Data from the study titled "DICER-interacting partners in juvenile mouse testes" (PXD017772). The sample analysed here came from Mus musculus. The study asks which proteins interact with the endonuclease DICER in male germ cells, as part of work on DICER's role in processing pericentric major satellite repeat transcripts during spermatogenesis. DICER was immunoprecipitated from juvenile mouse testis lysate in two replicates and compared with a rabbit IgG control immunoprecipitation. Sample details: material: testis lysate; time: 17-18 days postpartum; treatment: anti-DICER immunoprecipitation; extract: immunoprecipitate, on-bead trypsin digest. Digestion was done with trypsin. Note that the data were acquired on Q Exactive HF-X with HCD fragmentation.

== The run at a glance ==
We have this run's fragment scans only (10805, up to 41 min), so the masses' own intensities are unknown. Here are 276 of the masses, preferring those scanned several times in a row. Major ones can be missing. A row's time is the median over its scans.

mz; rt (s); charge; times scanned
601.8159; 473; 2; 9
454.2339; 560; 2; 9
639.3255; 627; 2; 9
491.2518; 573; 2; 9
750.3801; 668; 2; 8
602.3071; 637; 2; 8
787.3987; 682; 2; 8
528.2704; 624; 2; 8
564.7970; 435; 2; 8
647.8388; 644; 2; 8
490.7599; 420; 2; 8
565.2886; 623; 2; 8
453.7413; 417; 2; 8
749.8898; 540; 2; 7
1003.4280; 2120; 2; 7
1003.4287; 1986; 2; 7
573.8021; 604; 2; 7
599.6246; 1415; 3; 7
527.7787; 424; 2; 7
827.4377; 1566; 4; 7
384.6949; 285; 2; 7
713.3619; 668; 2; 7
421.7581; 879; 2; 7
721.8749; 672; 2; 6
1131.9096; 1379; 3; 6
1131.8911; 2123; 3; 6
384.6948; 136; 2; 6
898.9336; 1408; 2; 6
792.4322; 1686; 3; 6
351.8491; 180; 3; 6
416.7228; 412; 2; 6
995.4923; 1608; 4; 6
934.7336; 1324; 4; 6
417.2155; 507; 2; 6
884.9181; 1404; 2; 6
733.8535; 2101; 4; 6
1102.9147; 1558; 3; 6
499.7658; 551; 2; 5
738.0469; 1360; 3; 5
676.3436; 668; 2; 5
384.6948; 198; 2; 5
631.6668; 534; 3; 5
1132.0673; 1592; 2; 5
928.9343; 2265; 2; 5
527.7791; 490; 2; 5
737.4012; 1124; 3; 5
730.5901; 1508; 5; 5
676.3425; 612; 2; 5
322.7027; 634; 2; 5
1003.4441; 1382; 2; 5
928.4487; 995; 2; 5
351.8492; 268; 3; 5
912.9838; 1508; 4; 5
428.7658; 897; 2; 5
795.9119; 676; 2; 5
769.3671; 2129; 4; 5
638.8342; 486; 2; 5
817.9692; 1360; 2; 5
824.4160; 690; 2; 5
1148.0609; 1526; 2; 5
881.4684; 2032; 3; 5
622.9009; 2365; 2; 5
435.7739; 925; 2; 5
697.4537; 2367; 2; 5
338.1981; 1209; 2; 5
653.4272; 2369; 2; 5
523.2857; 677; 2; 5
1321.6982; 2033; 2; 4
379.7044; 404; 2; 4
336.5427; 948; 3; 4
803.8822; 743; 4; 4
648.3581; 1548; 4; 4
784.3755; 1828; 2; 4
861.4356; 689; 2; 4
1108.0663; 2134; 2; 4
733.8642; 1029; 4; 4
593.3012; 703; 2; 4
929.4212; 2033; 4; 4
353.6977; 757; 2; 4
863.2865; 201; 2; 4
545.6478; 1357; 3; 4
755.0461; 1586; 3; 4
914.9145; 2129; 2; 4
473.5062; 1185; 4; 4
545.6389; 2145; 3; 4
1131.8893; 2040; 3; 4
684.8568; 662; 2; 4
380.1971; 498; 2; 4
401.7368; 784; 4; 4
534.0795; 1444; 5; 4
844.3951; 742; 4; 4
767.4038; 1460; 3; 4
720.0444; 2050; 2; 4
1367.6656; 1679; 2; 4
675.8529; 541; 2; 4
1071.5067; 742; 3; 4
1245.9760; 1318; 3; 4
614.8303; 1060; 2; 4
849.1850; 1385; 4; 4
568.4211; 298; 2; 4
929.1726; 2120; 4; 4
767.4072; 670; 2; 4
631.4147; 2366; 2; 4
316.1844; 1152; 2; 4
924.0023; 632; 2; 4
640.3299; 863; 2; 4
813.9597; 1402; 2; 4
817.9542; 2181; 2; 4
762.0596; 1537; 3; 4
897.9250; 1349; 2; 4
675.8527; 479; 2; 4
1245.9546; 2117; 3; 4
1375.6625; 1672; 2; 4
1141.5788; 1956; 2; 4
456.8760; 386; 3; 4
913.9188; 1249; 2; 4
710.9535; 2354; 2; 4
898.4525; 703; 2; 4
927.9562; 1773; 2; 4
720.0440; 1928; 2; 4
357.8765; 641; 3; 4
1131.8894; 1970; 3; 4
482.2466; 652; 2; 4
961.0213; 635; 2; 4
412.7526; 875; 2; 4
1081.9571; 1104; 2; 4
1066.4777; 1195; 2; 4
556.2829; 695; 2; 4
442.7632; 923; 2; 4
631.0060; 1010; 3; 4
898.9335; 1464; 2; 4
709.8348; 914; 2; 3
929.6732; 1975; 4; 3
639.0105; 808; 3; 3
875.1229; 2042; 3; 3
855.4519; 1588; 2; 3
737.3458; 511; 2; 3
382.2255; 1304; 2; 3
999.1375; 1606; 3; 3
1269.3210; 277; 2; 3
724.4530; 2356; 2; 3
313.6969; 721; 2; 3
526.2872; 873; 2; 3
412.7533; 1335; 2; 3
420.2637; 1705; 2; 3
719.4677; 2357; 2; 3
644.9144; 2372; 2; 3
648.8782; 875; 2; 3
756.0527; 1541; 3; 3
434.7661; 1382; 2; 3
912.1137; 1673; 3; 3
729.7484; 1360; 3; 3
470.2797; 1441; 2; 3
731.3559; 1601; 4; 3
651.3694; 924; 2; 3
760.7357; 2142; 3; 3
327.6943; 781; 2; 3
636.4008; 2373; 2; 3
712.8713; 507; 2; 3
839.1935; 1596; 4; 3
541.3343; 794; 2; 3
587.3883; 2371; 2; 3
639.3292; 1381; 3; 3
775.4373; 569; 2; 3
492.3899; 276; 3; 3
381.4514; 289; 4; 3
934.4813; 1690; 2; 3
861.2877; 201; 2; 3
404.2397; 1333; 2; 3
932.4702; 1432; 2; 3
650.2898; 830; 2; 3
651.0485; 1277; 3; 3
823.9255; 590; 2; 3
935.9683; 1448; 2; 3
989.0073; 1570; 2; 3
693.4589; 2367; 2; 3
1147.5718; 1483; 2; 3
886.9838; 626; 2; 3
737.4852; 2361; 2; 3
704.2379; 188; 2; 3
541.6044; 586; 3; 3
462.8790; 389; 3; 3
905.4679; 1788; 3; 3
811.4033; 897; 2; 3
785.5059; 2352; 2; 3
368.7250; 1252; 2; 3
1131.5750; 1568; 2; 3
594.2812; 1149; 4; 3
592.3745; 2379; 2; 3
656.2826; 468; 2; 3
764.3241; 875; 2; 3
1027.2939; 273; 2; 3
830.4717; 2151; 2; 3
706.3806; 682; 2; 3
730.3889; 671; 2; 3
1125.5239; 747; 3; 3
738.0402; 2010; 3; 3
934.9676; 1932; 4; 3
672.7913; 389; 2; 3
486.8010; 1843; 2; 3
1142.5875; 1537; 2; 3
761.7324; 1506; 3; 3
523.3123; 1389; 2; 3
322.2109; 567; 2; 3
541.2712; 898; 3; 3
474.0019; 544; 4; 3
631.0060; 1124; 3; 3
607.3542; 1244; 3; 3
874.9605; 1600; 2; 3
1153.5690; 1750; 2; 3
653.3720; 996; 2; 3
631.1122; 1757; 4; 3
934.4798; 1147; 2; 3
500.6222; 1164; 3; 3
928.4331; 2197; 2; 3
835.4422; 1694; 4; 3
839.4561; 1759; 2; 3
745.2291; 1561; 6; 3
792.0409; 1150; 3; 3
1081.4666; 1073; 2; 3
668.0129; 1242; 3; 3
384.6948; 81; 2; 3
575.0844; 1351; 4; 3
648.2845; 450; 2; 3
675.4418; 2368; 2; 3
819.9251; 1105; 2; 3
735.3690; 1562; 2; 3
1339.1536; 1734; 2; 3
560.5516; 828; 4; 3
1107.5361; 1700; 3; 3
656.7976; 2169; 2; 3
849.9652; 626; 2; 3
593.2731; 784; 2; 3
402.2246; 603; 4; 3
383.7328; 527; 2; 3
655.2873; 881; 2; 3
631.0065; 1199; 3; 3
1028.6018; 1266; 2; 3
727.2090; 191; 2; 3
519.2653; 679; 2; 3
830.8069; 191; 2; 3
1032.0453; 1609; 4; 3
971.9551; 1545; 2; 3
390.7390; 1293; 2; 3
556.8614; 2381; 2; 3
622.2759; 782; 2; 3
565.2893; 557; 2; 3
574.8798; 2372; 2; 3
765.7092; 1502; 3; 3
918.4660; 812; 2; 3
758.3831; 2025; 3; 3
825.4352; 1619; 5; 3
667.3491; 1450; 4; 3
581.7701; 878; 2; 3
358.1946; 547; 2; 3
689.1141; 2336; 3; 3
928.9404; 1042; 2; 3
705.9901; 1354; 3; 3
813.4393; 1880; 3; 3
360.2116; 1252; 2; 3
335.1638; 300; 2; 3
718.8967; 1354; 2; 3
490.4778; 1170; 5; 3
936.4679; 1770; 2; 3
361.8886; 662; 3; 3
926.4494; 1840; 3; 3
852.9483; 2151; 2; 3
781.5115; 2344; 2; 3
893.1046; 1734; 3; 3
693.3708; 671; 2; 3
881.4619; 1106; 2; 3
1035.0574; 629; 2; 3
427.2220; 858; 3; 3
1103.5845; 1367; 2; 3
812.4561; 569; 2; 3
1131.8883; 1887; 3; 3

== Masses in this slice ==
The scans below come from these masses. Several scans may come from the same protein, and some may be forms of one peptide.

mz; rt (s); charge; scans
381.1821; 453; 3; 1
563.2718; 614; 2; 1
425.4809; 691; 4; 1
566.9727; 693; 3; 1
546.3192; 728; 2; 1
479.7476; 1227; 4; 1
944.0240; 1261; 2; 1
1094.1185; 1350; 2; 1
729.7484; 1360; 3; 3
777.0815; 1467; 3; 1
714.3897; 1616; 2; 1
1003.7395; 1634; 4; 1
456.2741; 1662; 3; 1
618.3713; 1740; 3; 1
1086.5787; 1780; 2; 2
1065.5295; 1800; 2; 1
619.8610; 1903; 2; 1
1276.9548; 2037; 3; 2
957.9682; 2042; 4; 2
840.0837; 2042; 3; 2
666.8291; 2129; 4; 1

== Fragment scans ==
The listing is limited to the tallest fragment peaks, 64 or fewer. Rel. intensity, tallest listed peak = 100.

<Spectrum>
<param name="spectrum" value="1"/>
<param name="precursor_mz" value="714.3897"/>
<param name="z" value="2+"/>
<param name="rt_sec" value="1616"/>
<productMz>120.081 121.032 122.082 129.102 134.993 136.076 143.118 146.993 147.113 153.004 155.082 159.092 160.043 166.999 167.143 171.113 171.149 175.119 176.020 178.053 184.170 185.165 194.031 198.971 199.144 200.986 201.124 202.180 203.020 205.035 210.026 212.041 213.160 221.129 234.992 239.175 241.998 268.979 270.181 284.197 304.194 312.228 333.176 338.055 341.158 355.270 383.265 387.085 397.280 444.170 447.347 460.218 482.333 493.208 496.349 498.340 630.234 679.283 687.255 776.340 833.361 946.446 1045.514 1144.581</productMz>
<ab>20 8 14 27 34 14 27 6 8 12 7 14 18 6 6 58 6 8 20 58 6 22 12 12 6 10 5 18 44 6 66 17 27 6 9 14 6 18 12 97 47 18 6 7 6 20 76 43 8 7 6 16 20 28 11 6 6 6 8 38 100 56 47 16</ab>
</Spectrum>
Annotation: y1+ (147.113), y3+ (333.176), y4+ (493.208), y5+ (679.283), y6+ (776.340), y7+ (833.361), y8+ (946.446), y9+ (1045.514), y10+ (1144.581), b2+ (171.113), b3+ (284.197), b4+ (383.265), b5+ (482.333), y1-H2O+ (129.102), a2+ (143.118), a4+ (355.270), int. GP (155.082), int. VV-CO (171.149), int. VL-CO (185.165), int. VV (199.144), int. VL (213.160), int. VLG (270.181), int. VLV (312.228), int. GPW (341.158), int. PWC[Carbamidomethyl] (444.170), int. PWC[Carbamidomethyl]AD (630.234), immonium W (159.092)
Hits:
1) AVLVVLGPWC[Carbamidomethyl]ADK	99%
Source protein: Endoribonuclease Dicer (Dicer1, Q8R418)

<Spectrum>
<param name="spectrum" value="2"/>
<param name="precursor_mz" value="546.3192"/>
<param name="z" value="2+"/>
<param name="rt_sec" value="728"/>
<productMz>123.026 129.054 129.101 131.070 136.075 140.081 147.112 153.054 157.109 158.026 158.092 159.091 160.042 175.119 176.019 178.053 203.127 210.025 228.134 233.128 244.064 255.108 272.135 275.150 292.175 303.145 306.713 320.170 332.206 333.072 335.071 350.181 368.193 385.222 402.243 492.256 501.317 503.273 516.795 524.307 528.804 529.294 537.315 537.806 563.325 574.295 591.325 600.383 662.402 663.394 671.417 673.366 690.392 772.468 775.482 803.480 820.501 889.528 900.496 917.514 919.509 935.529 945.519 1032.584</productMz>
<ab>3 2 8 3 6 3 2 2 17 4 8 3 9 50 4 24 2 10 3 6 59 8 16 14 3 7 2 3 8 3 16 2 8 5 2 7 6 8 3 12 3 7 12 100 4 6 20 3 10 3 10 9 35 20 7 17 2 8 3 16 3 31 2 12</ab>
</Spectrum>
Annotation: y1+ (175.119), y3+ (402.243), y4+ (501.317), y5+ (600.383), y6+ (671.417), y7+ (772.468), y8+ (935.529), b2+ (320.170), b4+ (492.256), b5+ (591.325), b6+ (690.392), b7+ (803.480), b8+ (917.514), y1-H2O+ (157.109), y1-NH3+ (158.092), y2-NH3+ (272.135), y3-NH3+ (385.222), b2-NH3+ (303.145), b5-NH3+ (574.295), b6-NH3+ (673.366), b8-NH3+ (900.496), a2+ (292.175), a6+ (662.402), a7+ (775.482), a8+ (889.528), p-H2O++ (537.315), p-NH3++ (537.806), int. LN (228.134), immonium Y (136.075)
Hits:
1) RYTAVVLNR	99%
Source protein: Endoribonuclease Dicer (Dicer1, Q8R418)

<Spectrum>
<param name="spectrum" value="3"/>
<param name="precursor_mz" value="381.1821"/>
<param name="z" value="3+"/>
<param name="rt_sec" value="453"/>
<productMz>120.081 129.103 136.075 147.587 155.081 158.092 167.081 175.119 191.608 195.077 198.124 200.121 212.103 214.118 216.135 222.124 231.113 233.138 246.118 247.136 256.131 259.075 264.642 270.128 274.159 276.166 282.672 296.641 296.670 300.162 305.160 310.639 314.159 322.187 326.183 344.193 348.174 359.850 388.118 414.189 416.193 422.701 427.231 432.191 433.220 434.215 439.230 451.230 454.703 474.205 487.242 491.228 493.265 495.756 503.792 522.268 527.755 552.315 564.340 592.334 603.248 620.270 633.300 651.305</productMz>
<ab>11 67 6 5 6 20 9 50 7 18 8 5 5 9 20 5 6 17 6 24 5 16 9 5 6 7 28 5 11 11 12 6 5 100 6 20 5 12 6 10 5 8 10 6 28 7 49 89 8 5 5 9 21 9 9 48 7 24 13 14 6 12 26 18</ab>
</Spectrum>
Annotation: y1+ (175.119), y2+ (322.187), y3+ (451.230), y4+ (522.268), y5+ (651.305), y8++ (527.755), b2+ (216.135), b3+ (344.193), b4+ (491.228), b4++ (246.118), b5+ (620.270), b5++ (310.639), y1-NH3+ (158.092), y2-NH3+ (305.160), y3-H2O+ (433.220), y5-H2O+ (633.300), y7-H2O++ (454.703), y8-CH4SO++ (495.756), b2-H2O+ (198.124), b3-H2O+ (326.183), b4-CH4SO+ (427.231), b4-NH3+ (474.205), b5-NH3+ (603.248), p-CH4SO+++ (359.850), immonium F (120.081)
Hits:
1) SKQM[Oxidation]EAEFR	99%
Source protein: Endoribonuclease Dicer (Dicer1, Q8R418)
Further peaks fit a co-eluting peptide: HRAQVIYTR (3+, m/z 381.88): y2+ (276.166), y3+ (439.230), b4+ (493.265), y4+ (552.315), b5+ (592.334)

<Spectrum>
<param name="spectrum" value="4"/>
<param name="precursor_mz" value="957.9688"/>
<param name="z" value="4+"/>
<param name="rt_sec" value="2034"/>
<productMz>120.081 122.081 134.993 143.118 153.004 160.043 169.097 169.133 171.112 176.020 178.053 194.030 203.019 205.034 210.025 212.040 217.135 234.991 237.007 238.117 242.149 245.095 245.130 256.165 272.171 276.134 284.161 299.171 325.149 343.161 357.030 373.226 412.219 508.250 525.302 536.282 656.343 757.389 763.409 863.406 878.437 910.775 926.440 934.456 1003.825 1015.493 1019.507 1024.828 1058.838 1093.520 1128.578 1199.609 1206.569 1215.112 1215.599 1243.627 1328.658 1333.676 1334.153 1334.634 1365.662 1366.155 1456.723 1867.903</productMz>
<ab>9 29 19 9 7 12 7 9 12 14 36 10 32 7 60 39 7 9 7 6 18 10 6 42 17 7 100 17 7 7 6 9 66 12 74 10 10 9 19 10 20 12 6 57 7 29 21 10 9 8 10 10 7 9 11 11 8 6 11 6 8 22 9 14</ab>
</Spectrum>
Annotation: y2+ (272.171), y4+ (536.282), y6+ (763.409), y7+ (878.437), y8+ (1015.493), y8++ (508.250), y9+ (1128.578), y10+ (1199.609), y11+ (1328.658), y12+ (1456.723), y15+ (1867.903), y15++ (934.456), y17++ (1019.507), y20++ (1215.112), y21++ (1243.627), y23++ (1365.662), y23+++ (910.775), y27+++ (1024.828), b3+ (284.161), b4+ (412.219), b5+ (525.302), b6+ (656.343), b7+ (757.389), a3+ (256.165), int. GL-CO (143.118), int. PA (169.097), int. GL (171.112), int. LM-CO (217.135), int. LQ (242.149), int. PM[Oxidation] (245.095), int. LM (245.130), int. GLQ (299.171), int. DNI (343.161), immonium F (120.081), y23++ iso1 (1366.155)
Hits:
1) [Acetyl]-AGLQLMTPASSPM[Oxidation]GPFFGLPWQQEAIHDNIYTPR	99%
Source protein: Endoribonuclease Dicer (Dicer1, Q8R418)

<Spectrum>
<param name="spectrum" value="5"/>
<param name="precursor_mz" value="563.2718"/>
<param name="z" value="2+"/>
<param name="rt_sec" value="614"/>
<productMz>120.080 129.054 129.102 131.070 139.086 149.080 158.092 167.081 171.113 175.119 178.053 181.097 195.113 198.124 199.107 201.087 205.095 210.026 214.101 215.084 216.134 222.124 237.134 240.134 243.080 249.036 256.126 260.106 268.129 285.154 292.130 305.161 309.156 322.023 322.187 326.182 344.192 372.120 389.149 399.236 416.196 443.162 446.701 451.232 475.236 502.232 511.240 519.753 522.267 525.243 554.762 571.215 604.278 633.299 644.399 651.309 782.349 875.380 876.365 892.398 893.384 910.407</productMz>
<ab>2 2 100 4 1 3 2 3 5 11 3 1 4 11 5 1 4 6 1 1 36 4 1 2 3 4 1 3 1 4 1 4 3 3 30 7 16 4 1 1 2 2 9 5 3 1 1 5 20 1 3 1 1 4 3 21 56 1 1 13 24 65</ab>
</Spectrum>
Relative to scan 3, this peptide measures about 16.00 Da lighter. Recurring here: that scan's b2+, b3+, y1+, y2+, y3+, y4+ and y5+. Shifted by that mass, divided by the ion's charge: scan 3's b4+ to 475.236, b5+ to 604.278, y8++ to 519.753.
Annotation: y1+ (175.119), y2+ (322.187), y3+ (451.232), y4+ (522.267), y5+ (651.309), y6+ (782.349), y7+ (910.407), y8++ (519.753), b2+ (216.134), b3+ (344.192), b4+ (475.236), b5+ (604.278), y1-NH3+ (158.092), y2-NH3+ (305.161), y5-H2O+ (633.299), y7-H2O+ (892.398), y7-NH3+ (893.384), y7-H2O++ (446.701), y8-NH3++ (511.240), b2-H2O+ (198.124), b2-NH3+ (199.107), b3-H2O+ (326.182), p-NH3++ (554.762), int. EA (201.087), int. QM (260.106), int. QME (389.149), immonium F (120.080)
Hits:
1) SKQMEAEFR	99%
Source protein: Endoribonuclease Dicer (Dicer1, Q8R418)

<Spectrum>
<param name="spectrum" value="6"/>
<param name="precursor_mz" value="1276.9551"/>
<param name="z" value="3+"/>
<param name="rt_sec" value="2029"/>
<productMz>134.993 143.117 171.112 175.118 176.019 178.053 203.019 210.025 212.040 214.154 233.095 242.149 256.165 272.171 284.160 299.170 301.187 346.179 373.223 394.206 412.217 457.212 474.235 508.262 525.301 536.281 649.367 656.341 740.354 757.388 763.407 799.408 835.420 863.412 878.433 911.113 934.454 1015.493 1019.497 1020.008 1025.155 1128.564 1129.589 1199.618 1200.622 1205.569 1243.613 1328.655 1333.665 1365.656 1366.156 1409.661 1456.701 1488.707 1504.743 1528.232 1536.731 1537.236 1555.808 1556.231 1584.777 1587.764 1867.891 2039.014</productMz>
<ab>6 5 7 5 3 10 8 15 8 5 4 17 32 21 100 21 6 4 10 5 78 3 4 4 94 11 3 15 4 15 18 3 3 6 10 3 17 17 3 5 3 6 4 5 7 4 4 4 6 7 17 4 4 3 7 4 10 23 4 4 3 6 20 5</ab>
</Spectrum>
Same neutral mass as scan 4, in a different charge state and at about the same time. Shared peaks include that scan's y8+, y10+, y11+, y12+, y15+, y15++, y21++ and y23++.
Annotation: y1+ (175.118), y2+ (272.171), y4+ (536.281), y5+ (649.367), y6+ (763.407), y7+ (878.433), y8+ (1015.493), y10+ (1199.618), y11+ (1328.655), y12+ (1456.701), y13+ (1584.777), y15+ (1867.891), y15++ (934.454), y21++ (1243.613), y23++ (1365.656), y27++ (1536.731), b3+ (284.160), b4+ (412.217), b5+ (525.301), b6+ (656.341), b7+ (757.388), y27-NH3++ (1528.232), b4-H2O+ (394.206), a3+ (256.165), int. GL-CO (143.117), int. GL (171.112), int. LQ-CO (214.154), int. MT (233.095), int. LQ (242.149), int. GLQ (299.170), int. LMT (346.179), int. QLMT (474.235), y10+ iso1 (1200.622), y23++ iso1 (1366.156), y27++ iso1 (1537.236)
Hits:
1) [Acetyl]-AGLQLMTPASSPM[Oxidation]GPFFGLPWQQEAIHDNIYTPR	99%
Source protein: Endoribonuclease Dicer (Dicer1, Q8R418)

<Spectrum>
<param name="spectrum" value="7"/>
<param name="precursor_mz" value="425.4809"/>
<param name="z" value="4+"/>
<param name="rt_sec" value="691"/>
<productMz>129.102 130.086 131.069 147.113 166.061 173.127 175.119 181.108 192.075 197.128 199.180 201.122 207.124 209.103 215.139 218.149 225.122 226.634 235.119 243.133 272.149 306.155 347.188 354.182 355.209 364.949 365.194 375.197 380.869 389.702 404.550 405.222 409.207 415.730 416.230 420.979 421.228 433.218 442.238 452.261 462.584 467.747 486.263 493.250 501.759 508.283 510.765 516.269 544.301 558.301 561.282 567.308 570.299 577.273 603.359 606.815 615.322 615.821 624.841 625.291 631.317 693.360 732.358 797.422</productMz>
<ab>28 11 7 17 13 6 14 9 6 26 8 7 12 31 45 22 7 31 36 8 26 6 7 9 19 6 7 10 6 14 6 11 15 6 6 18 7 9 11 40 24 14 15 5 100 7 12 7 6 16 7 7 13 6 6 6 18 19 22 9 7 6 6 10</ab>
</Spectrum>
Annotation: y1+ (147.113), y2+ (218.149), y3+ (355.209), y4+ (452.261), y4++ (226.634), y11++ (624.841), y12+++ (462.584), y12++++ (347.188), y13+++ (486.263), y13++++ (364.949), b2+ (243.133), b9++ (510.765), b10++ (567.308), y1-H2O+ (129.102), y1-NH3+ (130.086), y2-NH3+ (201.122), b2-H2O+ (225.122), b4-H2O+ (433.218), b5-H2O+ (561.282), b7-H2O++ (415.730), b7-NH3++ (416.230), b9-H2O++ (501.759), b10-H2O++ (558.301), b11-H2O++ (615.322), a2+ (215.139), p-H2O++++ (420.979), p-NH3++++ (421.228), int. AH-CO (181.108), int. PH-CO (207.124), int. AH (209.103), int. PH (235.119), int. PHA (306.155), int. IRGD (442.238), b11-H2O++ iso1 (615.821)
Hits:
1) ELAHQIRGDLNPHAK	99%
Source protein: Endoribonuclease Dicer (Dicer1, Q8R418)

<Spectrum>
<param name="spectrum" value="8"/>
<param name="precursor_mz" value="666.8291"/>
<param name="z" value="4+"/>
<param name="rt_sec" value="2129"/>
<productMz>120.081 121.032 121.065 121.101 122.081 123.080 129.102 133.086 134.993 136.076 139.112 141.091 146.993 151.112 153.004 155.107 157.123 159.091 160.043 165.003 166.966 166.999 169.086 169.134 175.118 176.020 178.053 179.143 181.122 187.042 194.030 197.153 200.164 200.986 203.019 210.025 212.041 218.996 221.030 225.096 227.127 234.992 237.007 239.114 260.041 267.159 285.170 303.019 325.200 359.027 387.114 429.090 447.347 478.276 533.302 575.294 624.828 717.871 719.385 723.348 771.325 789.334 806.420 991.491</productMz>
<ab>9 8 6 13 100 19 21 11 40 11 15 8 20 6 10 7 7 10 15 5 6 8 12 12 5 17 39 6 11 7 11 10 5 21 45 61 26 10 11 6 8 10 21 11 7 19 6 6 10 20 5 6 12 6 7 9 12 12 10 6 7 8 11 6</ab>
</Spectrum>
Annotation: y1+ (175.118), y4+ (533.302), y4++ (267.159), y5+ (719.385), y6+ (806.420), y8+ (991.491), b2+ (239.114), b13++ (723.348), immonium Y (136.076), immonium W (159.091)
Hits:
1) THSDLKVGEYSDLEVNASWTKER	90%
Source protein: Endoribonuclease Dicer (Dicer1, Q8R418)

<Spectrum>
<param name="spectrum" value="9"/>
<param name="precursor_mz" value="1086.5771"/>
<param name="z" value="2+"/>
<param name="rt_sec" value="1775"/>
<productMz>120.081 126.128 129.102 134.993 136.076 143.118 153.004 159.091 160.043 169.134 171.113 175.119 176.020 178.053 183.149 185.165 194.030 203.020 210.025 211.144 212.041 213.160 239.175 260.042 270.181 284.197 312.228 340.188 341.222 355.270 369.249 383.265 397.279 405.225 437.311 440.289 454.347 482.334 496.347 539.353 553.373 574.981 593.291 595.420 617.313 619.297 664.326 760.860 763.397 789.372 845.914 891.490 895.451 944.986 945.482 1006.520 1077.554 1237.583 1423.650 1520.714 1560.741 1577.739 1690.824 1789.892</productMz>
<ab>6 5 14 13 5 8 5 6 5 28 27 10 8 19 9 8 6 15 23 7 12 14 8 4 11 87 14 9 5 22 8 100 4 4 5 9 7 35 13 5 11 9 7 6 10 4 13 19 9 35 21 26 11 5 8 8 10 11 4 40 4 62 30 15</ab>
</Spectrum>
Compared with scan 1, this peptide measures about 744.37 Da heavier. The peaks in common include scan 1's b2+, b3+, b4+ and b5+. Moved by the same mass: scan 1's y1+ to 891.490 (y8+ here), y3+ to 1077.554 (y10+ here), y4+ to 1237.583 (y11+ here), y6+ to 1520.714 (y13+ here), y7+ to 1577.739 (y14+ here).
Annotation: y1+ (175.119), y3+ (405.225), y5+ (593.291), y6+ (664.326), y7+ (763.397), y8+ (891.490), y9+ (1006.520), y10+ (1077.554), y11+ (1237.583), y11++ (619.297), y13+ (1520.714), y13++ (760.860), y14+ (1577.739), y14++ (789.372), y15+ (1690.824), y15++ (845.914), y16+ (1789.892), y16++ (895.451), y17++ (944.986), b2+ (171.113), b3+ (284.197), b4+ (383.265), b5+ (482.334), b6+ (595.420), a2+ (143.118), a4+ (355.270), int. VL-CO (185.165), int. VL (213.160), int. VLG (270.181), int. VLV (312.228), int. VVLG (369.249), immonium W (159.091), y17++ iso1 (945.482)
Hits:
1) AVLVVLGPWC[Carbamidomethyl]ADKVAGMMVR	99%
Source protein: Endoribonuclease Dicer (Dicer1, Q8R418)

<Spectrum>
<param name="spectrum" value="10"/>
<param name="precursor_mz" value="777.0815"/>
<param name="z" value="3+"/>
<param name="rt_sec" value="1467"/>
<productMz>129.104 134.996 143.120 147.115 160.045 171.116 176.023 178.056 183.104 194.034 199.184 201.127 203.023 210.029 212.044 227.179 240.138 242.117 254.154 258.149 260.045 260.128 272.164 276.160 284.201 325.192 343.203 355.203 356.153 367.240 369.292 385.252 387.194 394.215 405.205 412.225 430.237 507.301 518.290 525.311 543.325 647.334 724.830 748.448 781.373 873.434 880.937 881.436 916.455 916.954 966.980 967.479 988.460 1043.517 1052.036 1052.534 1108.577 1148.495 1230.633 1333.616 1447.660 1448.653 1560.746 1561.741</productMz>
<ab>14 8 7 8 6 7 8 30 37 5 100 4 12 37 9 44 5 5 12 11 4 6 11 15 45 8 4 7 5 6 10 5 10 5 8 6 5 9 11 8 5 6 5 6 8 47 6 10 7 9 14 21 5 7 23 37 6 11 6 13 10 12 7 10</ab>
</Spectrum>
Annotation: y1+ (147.115), y2+ (276.160), y3+ (405.205), y4+ (518.290), y5+ (647.334), y7+ (873.434), y8+ (988.460), y9+ (1148.495), y11+ (1333.616), y12+ (1447.660), y13+ (1560.746), y15++ (880.937), y16++ (916.455), y17++ (966.980), y19++ (1052.036), y20++ (1108.577), b2+ (227.179), b3+ (284.201), y1-H2O+ (129.104), y2-H2O+ (258.149), y3-H2O+ (387.194), y19-NH3++ (1043.517), a2+ (199.184), int. LG-CO (143.120), int. LG (171.116), int. SI (201.127), int. TAS-H2O (242.117), int. GLT-H2O (254.154), int. TAS (260.128), int. GLT (272.164), int. GLTA (343.203), int. PEE (356.153), int. LGLT (385.252), y15++ iso1 (881.436), y16++ iso1 (916.954), y17++ iso1 (967.479), y19++ iso1 (1052.534), y12+ iso1 (1448.653), y13+ iso1 (1561.741)
Hits:
1) ILGLTASILNGKC[Carbamidomethyl]DPEELEEK	90%
Source protein: Endoribonuclease Dicer (Dicer1, Q8R418)

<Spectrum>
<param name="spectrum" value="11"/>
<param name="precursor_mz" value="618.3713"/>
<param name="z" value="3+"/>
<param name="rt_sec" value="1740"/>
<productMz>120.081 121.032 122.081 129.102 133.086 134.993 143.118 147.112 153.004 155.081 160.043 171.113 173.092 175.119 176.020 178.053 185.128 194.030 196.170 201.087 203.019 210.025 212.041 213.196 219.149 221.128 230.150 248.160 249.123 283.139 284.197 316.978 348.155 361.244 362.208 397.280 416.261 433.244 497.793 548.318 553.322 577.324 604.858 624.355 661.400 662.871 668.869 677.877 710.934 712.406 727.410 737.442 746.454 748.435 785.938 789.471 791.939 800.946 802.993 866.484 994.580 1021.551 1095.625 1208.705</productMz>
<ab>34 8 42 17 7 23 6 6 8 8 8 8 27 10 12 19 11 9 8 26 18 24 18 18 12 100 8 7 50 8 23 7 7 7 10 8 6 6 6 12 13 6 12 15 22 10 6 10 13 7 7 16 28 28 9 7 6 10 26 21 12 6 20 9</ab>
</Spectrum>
Annotation: y1+ (175.119), y3+ (416.261), y4+ (553.322), y5+ (624.355), y6+ (737.442), y7+ (866.484), y8+ (994.580), y8++ (497.793), y9+ (1095.625), y9++ (548.318), y10+ (1208.705), y10++ (604.858), y11++ (661.400), y12++ (710.934), y13++ (746.454), y14++ (802.993), b2+ (249.123), b3+ (362.208), b4+ (433.244), a2+ (221.128), int. AV-CO (143.118), int. AV (171.113), int. IA (185.128), int. TK (230.150), int. IAV (284.197), int. IAVL (397.280), immonium F (120.081)
Hits:
1) TFIAVLLTKELAHQIR	99%
Source protein: Endoribonuclease Dicer (Dicer1, Q8R418)

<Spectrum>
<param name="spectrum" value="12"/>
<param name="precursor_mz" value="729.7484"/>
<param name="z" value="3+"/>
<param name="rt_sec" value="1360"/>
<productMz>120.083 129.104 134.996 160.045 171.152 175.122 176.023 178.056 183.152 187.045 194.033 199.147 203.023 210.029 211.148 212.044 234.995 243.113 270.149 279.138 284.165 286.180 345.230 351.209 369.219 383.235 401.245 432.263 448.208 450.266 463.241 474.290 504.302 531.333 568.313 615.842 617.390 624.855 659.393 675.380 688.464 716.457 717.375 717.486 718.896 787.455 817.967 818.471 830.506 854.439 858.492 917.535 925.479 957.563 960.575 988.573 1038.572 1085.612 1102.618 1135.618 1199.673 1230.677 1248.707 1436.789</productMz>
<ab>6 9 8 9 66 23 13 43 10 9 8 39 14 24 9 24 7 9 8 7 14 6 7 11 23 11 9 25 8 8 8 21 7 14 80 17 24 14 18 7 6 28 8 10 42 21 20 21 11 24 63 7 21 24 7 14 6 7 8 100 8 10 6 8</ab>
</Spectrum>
Annotation: y1+ (175.122), y3+ (345.230), y4+ (432.263), y5+ (531.333), y6+ (659.393), y7+ (787.455), y8+ (858.492), y9+ (957.563), y11+ (1199.673), b4+ (504.302), b5+ (617.390), b6+ (716.457), b7+ (830.506), b8+ (917.535), b9+ (988.573), b10+ (1102.618), b11+ (1230.677), b11++ (615.842), b8-H2O++ (450.266), a6+ (688.464), a9+ (960.575), immonium F (120.083)
Hits:
1) RTVFLVNSANQVAQQVSAVR	90%
Source protein: Endoribonuclease Dicer (Dicer1, Q8R418)

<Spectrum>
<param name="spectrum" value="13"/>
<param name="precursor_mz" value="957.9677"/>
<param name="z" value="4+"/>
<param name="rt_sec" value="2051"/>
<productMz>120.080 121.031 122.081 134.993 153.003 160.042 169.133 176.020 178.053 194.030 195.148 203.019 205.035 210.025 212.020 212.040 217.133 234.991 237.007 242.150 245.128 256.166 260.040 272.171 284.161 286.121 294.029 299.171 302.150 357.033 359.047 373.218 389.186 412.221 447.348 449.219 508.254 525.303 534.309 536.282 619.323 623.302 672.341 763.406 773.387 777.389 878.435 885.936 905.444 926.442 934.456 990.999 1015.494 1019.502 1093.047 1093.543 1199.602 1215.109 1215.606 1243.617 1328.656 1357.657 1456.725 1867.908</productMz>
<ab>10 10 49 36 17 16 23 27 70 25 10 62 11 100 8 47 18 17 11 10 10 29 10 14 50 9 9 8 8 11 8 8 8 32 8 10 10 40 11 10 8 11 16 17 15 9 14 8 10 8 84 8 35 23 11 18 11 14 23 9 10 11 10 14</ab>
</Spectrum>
The same neutral mass as scan 6, at another charge and at about the same time. A modification may sit on another residue here, which would move the fragments between the two sites. Recurring here: that scan's y7+, y8+, y10+, y11+, y12+, y15+, y15++ and y21++.
Annotation: y2+ (272.171), y3+ (373.218), y4+ (536.282), y6+ (763.406), y7+ (878.435), y8+ (1015.494), y8++ (508.254), y10+ (1199.602), y11+ (1328.656), y12+ (1456.725), y14++ (885.936), y15+ (1867.908), y15++ (934.456), y15+++ (623.302), y16++ (990.999), y17++ (1019.502), y18++ (1093.047), y20++ (1215.109), y21++ (1243.617), y23++ (1357.657), y23+++ (905.444), b3+ (284.161), b4+ (412.221), b5+ (525.303), b6+ (672.341), b7+ (773.387), a3+ (256.166), int. PF-CO (217.133), int. LQ (242.150), int. PF (245.128), int. PMG (286.121), int. GLQ (299.171), int. GPF (302.150), int. QLM[Oxidation] (389.186), int. GPFF (449.219), immonium F (120.080), y18++ iso1 (1093.543), y20++ iso1 (1215.606)
Hits:
1) [Acetyl]-AGLQLM[Oxidation]TPASSPMGPFFGLPWQQEAIHDNIYTPR	99%
Source protein: Endoribonuclease Dicer (Dicer1, Q8R418)

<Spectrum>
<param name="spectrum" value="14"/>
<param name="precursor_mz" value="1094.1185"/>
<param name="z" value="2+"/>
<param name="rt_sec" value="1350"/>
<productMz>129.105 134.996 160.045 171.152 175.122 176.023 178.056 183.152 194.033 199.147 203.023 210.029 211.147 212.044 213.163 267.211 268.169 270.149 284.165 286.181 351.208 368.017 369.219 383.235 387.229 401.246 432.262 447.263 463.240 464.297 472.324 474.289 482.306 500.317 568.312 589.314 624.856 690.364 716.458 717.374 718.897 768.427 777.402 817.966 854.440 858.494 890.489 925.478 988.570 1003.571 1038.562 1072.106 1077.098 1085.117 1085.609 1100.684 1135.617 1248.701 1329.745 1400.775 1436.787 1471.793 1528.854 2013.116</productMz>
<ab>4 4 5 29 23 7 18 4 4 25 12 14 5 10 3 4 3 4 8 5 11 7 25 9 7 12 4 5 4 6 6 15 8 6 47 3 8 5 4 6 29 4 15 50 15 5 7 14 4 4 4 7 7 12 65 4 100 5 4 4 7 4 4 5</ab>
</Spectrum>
Same neutral mass as scan 12, at another charge and at about the same time. Recurring here: scan 12's b6+, b9+, y1+, y4+ and y8+.
Annotation: y1+ (175.122), y4+ (432.262), y8+ (858.494), y10+ (1085.609), y14+ (1471.793), b6+ (716.458), b9+ (988.570), b12+ (1329.745), b13+ (1400.775), b14+ (1528.854), b19+ (2013.116), y15-NH3++ (777.402), p-H2O++ (1085.117)
Hits:
1) RTVFLVNSANQVAQQVSAVR	90%
Source protein: Endoribonuclease Dicer (Dicer1, Q8R418)

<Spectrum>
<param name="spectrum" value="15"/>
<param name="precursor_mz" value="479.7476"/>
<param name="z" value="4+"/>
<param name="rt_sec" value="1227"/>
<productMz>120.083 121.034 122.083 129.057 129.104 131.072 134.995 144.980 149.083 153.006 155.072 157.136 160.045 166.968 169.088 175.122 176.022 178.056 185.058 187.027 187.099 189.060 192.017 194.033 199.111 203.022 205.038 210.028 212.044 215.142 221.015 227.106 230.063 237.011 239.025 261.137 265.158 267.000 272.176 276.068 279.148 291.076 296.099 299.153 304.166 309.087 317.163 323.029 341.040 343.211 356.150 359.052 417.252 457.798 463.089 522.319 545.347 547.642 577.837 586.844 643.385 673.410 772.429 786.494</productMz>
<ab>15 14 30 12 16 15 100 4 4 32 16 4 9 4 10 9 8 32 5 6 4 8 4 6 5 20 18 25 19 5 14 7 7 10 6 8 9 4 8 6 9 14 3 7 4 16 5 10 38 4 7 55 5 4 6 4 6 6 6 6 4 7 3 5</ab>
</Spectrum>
Annotation: y1+ (175.122), y2+ (304.166), y3+ (417.252), y4+ (545.347), y5+ (673.410), y6+ (786.494), y7++ (457.798), y8++ (522.319), y9++ (586.844), y10++ (643.385), y12++ (772.429), y13+++ (547.642), b2+ (276.068), y9-H2O++ (577.837)
Hits:
1) C[Carbamidomethyl]DPEELEEKIQKLER	90%
Source protein: Endoribonuclease Dicer (Dicer1, Q8R418)

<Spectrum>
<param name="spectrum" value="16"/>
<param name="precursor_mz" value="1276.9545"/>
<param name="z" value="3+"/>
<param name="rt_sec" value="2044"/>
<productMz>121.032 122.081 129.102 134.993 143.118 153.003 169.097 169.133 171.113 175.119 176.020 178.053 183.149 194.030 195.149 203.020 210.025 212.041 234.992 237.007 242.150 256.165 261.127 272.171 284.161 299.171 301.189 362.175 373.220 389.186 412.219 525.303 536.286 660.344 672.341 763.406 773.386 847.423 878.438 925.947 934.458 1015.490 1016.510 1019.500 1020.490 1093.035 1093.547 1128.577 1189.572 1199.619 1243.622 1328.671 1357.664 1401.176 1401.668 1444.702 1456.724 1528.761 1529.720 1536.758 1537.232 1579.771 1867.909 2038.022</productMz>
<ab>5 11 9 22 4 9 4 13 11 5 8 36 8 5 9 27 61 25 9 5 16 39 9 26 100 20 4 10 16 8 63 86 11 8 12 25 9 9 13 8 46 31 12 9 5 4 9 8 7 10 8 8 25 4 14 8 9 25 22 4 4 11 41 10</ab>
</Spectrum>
The same neutral mass as scan 13, at another charge and at about the same time. Recurring here: that scan's y11+, y12+, y15+, y15++, y17++, y18++, y21++ and y23++.
Annotation: y1+ (175.119), y2+ (272.171), y3+ (373.220), y4+ (536.286), y6+ (763.406), y7+ (878.438), y8+ (1015.490), y9+ (1128.577), y10+ (1199.619), y11+ (1328.671), y12+ (1456.724), y15+ (1867.909), y15++ (934.458), y17+ (2038.022), y17++ (1019.500), y18++ (1093.035), y21++ (1243.622), y23++ (1357.664), y24++ (1401.176), y25++ (1444.702), y27++ (1528.761), b3+ (284.161), b4+ (412.219), b5+ (525.303), b6+ (672.341), b7+ (773.386), y15-NH3++ (925.947), a3+ (256.165), int. GL-CO (143.118), int. PA (169.097), int. GL (171.113), int. LQ (242.150), int. LM[Oxidation] (261.127), int. GLQ (299.171), int. LM[Oxidation]T (362.175), int. QLM[Oxidation] (389.186)
Hits:
1) [Acetyl]-AGLQLM[Oxidation]TPASSPMGPFFGLPWQQEAIHDNIYTPR	99%
Source protein: Endoribonuclease Dicer (Dicer1, Q8R418)

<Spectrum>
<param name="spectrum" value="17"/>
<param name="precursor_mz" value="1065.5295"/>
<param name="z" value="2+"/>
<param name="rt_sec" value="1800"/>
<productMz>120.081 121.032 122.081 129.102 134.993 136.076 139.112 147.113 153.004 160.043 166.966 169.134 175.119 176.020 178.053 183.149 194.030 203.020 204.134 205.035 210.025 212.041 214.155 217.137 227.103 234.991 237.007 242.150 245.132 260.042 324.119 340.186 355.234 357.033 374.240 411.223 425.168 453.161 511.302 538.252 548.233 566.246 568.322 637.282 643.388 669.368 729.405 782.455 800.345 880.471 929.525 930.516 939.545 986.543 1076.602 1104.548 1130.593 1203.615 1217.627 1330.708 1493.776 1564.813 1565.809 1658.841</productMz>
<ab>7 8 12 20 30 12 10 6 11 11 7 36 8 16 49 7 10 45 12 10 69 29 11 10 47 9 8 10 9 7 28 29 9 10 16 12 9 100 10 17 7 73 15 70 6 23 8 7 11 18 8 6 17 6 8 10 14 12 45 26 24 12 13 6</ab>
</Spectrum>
Annotation: y1+ (147.113), y2+ (204.134), y4+ (374.240), y5+ (511.302), y6+ (568.322), y7+ (669.368), y8+ (782.455), y9+ (929.525), y11+ (1130.593), y12+ (1217.627), y13+ (1330.708), y14+ (1493.776), y15+ (1564.813), b3+ (324.119), b4+ (453.161), b5+ (566.246), b6+ (637.282), b7+ (800.345), y1-H2O+ (129.102), b5-H2O+ (548.233), a4+ (425.168), a5+ (538.252), int. PE (227.103), int. PEL (340.186), int. PELA (411.223), immonium F (120.081), immonium Y (136.076), y15+ iso1 (1565.809)
Hits:
1) [Gln->pyro-Glu]-QDPELAYISSNFITGHGIGK	99%
Source protein: Endoribonuclease Dicer (Dicer1, Q8R418)

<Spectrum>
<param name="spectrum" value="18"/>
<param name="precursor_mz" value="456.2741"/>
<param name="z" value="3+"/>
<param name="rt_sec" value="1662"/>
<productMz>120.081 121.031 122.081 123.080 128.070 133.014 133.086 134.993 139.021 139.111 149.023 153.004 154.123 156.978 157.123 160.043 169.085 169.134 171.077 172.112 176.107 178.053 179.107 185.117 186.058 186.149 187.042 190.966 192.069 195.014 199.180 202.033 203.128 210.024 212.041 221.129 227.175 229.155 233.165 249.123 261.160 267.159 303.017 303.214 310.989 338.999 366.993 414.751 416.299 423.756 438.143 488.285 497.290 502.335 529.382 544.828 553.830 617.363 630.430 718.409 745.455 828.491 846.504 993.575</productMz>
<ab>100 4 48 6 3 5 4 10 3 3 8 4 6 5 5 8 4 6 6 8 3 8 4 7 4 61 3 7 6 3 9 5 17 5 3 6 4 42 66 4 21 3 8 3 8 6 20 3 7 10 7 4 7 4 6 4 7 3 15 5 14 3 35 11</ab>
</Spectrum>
Annotation: y2+ (303.214), y3+ (416.299), y4+ (529.382), y5+ (630.430), y6+ (745.455), y7+ (846.504), y7++ (423.756), y8+ (993.575), y8++ (497.290), y9++ (553.830), b2+ (261.160), y7-H2O+ (828.491), y7-H2O++ (414.751), y8-H2O++ (488.285), y9-H2O++ (544.828), a2+ (233.165), int. LL-CO (199.180), int. FT-CO (221.129), int. LL (227.175), int. FT (249.123), immonium F (120.081)
Hits:
1) FLLFTDTLLRK	99%
Source protein: Endoribonuclease Dicer (Dicer1, Q8R418)

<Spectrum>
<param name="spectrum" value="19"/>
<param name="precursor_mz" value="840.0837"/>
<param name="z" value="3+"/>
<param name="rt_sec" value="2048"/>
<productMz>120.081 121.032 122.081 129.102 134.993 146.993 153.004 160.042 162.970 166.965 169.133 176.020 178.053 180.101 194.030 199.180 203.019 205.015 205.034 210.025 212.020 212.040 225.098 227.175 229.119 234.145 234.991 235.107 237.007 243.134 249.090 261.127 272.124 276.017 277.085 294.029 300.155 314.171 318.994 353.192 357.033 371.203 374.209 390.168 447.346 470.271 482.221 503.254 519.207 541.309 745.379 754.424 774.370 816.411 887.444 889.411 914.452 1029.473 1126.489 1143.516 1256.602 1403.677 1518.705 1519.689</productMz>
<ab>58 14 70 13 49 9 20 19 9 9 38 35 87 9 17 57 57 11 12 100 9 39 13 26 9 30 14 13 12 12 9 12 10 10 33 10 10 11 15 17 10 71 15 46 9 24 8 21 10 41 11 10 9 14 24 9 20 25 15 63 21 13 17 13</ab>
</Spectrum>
Annotation: y2+ (234.145), y3+ (371.203), y4+ (470.271), y5+ (541.309), y7+ (754.424), y8+ (914.452), y9+ (1029.473), y10+ (1143.516), y11+ (1256.602), y12+ (1403.677), y13+ (1518.705), b2+ (227.175), b3+ (374.209), b4+ (503.254), b6+ (745.379), b7+ (816.411), b8+ (887.444), y1-H2O+ (129.102), y3-H2O+ (353.192), y10-NH3+ (1126.489), a2+ (199.180), int. EAA (272.124), int. ALD (300.155), int. LEA (314.171), int. LM[Oxidation]E (390.168), immonium F (120.081)
Hits:
1) LLM[Oxidation]ELEAALDFINDC[Carbamidomethyl]NVAVHSK	99%
Source protein: Endoribonuclease Dicer (Dicer1, Q8R418)

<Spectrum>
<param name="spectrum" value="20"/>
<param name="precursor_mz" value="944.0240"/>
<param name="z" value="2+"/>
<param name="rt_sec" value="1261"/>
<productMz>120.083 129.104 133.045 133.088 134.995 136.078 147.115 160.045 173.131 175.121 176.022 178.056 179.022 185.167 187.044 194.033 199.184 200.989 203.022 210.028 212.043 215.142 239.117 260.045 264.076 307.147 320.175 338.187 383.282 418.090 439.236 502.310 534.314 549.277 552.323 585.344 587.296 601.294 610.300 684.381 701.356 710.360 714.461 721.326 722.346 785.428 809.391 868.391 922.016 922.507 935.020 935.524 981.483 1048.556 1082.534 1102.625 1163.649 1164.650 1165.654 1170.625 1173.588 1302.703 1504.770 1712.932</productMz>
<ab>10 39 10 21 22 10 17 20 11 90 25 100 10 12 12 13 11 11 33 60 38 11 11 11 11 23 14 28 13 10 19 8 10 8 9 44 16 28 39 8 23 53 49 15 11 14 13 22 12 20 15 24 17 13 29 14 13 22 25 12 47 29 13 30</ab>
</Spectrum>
Annotation: y1+ (175.121), y4+ (502.310), y6+ (714.461), y10+ (1102.625), y12+ (1302.703), y14+ (1504.770), b3+ (383.282), b5+ (585.344), b7+ (785.428), b11+ (1173.588), b11++ (587.296), b16+ (1712.932), a2+ (199.184), p-H2O++ (935.020), p-H2O++ iso1 (935.524)
Hits:
1) ILRSDAETATDLVVLDR	90%
Source protein: Endoribonuclease Dicer (Dicer1, Q8R418)

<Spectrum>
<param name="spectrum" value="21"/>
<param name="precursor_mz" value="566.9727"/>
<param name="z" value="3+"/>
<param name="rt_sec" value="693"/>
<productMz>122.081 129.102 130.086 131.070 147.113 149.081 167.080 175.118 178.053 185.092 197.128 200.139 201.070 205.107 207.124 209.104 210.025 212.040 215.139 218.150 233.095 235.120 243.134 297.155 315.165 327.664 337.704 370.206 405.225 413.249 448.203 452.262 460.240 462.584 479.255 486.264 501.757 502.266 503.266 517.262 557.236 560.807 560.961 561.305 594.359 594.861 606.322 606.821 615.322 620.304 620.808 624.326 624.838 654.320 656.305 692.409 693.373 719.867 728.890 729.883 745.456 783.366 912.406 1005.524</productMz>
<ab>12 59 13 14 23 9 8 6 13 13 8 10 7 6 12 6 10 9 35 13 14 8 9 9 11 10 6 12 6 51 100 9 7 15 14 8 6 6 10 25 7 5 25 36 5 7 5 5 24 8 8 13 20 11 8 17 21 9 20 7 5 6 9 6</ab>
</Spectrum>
The same neutral mass as scan 7, at another charge and at about the same time. Shared peaks include that scan's b2+, y1+, y2+, y4+, y11++, y12+++ and y13+++.
Annotation: y1+ (147.113), y2+ (218.150), y4+ (452.262), y10++ (560.807), y11++ (624.838), y12++ (693.373), y12+++ (462.584), y13++ (728.890), y13+++ (486.264), b2+ (243.134), b11++ (624.326), y1-H2O+ (129.102), y1-NH3+ (130.086), y2-H2O+ (200.139), b9-H2O++ (501.757), b11-H2O++ (615.322), a2+ (215.139), p-H2O+++ (560.961), p-NH3+++ (561.305)
Hits:
1) ELAHQIRGDLNPHAK	99%
Source protein: Endoribonuclease Dicer (Dicer1, Q8R418)

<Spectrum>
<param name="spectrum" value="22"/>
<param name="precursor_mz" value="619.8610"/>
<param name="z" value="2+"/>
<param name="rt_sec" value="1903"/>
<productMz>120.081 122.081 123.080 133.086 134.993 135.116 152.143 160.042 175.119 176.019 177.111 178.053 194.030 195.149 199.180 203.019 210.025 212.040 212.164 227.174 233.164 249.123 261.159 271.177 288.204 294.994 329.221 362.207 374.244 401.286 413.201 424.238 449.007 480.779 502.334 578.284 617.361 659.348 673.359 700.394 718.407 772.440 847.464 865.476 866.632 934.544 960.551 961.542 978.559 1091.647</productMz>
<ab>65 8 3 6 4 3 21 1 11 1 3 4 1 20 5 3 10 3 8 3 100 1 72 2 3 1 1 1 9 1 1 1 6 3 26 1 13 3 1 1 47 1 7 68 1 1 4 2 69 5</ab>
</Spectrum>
Compared with scan 18, this peptide measures about 128.09 Da lighter. Shared peaks include that scan's b2+. Moved by the same mass: scan 18's y2+ to 175.119 (y1+ here), y3+ to 288.204 (y2+ here), y4+ to 401.286 (y3+ here), y5+ to 502.334 (y4+ here), y6+ to 617.361 (y5+ here).
Annotation: y1+ (175.119), y2+ (288.204), y3+ (401.286), y4+ (502.334), y5+ (617.361), y6+ (718.407), y7+ (865.476), y8+ (978.559), y9+ (1091.647), b2+ (261.159), b3+ (374.244), y2-NH3+ (271.177), y6-H2O+ (700.394), y7-H2O+ (847.464), y7-H2O++ (424.238), y8-H2O+ (960.551), y8-NH3+ (961.542), y8-H2O++ (480.779), a2+ (233.164), int. LL-CO (199.180), int. LL (227.174), int. FT (249.123), int. LFT (362.207), immonium F (120.081)
Hits:
1) FLLFTDTLLR	99%
Source protein: Endoribonuclease Dicer (Dicer1, Q8R418)

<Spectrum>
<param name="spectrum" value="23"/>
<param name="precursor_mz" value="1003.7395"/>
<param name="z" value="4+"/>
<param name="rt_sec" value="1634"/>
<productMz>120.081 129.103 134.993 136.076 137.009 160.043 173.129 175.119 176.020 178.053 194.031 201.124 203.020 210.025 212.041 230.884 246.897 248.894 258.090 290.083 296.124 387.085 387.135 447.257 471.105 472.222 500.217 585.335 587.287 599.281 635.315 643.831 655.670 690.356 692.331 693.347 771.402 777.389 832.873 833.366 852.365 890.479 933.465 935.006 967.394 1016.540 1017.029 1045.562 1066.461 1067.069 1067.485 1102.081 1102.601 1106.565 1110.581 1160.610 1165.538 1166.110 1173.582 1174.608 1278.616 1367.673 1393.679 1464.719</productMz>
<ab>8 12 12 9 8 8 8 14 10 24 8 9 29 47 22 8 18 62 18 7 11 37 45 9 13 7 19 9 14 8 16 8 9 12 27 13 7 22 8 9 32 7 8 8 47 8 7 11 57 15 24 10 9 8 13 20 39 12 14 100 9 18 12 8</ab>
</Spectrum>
Compared with scan 20, the neutral mass is about 2124.90 Da heavier. The peaks in common include scan 20's b5+, b11+, b11++ and y1+.
Annotation: y1+ (175.119), y5+ (635.315), y6+ (692.331), y7+ (852.365), y8+ (967.394), y9+ (1066.461), y10+ (1165.538), y11+ (1278.616), y14++ (832.873), b5+ (585.335), b11+ (1173.582), b11++ (587.287), b12++ (643.831), b17++ (935.006), b18++ (1016.540), b19++ (1067.069), b20++ (1110.581), b21++ (1174.608), b24++ (1367.673), b21-NH3++ (1166.110), int. PC[Carbamidomethyl] (258.090), int. PC[Carbamidomethyl]E (387.135), int. PC[Carbamidomethyl]EI (500.217), immonium F (120.081), immonium Y (136.076)
Hits:
1) ILRSDAETATDLVVLDRYTSQPC[Carbamidomethyl]EIVVDC[Carbamidomethyl]GPFTDR	90%
Source protein: Endoribonuclease Dicer (Dicer1, Q8R418)

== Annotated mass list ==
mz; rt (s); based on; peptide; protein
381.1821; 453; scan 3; SKQM[Oxidation]EAEFR; Dicer1
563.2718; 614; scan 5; SKQMEAEFR; Dicer1
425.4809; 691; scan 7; ELAHQIRGDLNPHAK; Dicer1
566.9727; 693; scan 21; ELAHQIRGDLNPHAK; Dicer1
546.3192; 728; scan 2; RYTAVVLNR; Dicer1
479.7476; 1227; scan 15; C[Carbamidomethyl]DPEELEEKIQKLER; Dicer1
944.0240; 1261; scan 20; ILRSDAETATDLVVLDR; Dicer1
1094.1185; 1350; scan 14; RTVFLVNSANQVAQQVSAVR; Dicer1
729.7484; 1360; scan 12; RTVFLVNSANQVAQQVSAVR; Dicer1
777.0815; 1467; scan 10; ILGLTASILNGKC[Carbamidomethyl]DPEELEEK; Dicer1
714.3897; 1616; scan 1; AVLVVLGPWC[Carbamidomethyl]ADK; Dicer1
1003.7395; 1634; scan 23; ILRSDAETATDLVVLDRYTSQPC[Carbamidomethyl]EIVVDC[Carbamidomethyl]GPFTDR; Dicer1
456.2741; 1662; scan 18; FLLFTDTLLRK; Dicer1
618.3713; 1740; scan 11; TFIAVLLTKELAHQIR; Dicer1
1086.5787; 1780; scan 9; AVLVVLGPWC[Carbamidomethyl]ADKVAGMMVR; Dicer1
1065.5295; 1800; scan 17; [Gln->pyro-Glu]-QDPELAYISSNFITGHGIGK; Dicer1
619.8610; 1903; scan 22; FLLFTDTLLR; Dicer1
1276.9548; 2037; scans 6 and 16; [Acetyl]-AGLQLM[Oxidation]TPASSPMGPFFGLPWQQEAIHDNIYTPR; Dicer1
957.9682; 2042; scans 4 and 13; [Acetyl]-AGLQLM[Oxidation]TPASSPMGPFFGLPWQQEAIHDNIYTPR; Dicer1
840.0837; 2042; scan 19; LLM[Oxidation]ELEAALDFINDC[Carbamidomethyl]NVAVHSK; Dicer1
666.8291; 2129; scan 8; THSDLKVGEYSDLEVNASWTKER; Dicer1

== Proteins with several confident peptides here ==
- Scans 1, 2, 3, 4, 5, 6, 7, 8, 9, 10, 11, 12, 13, 14, 15, 16, 17, 18, 19, 20, 21, 22 and 23: 17 peptides of Endoribonuclease Dicer (Dicer1, Q8R418). These scans cover residues 12-45, 71-137, 202-263, 270-291, 308-327, 344-354, 451-459, 467-486 and 491-499 of its 1916 residues.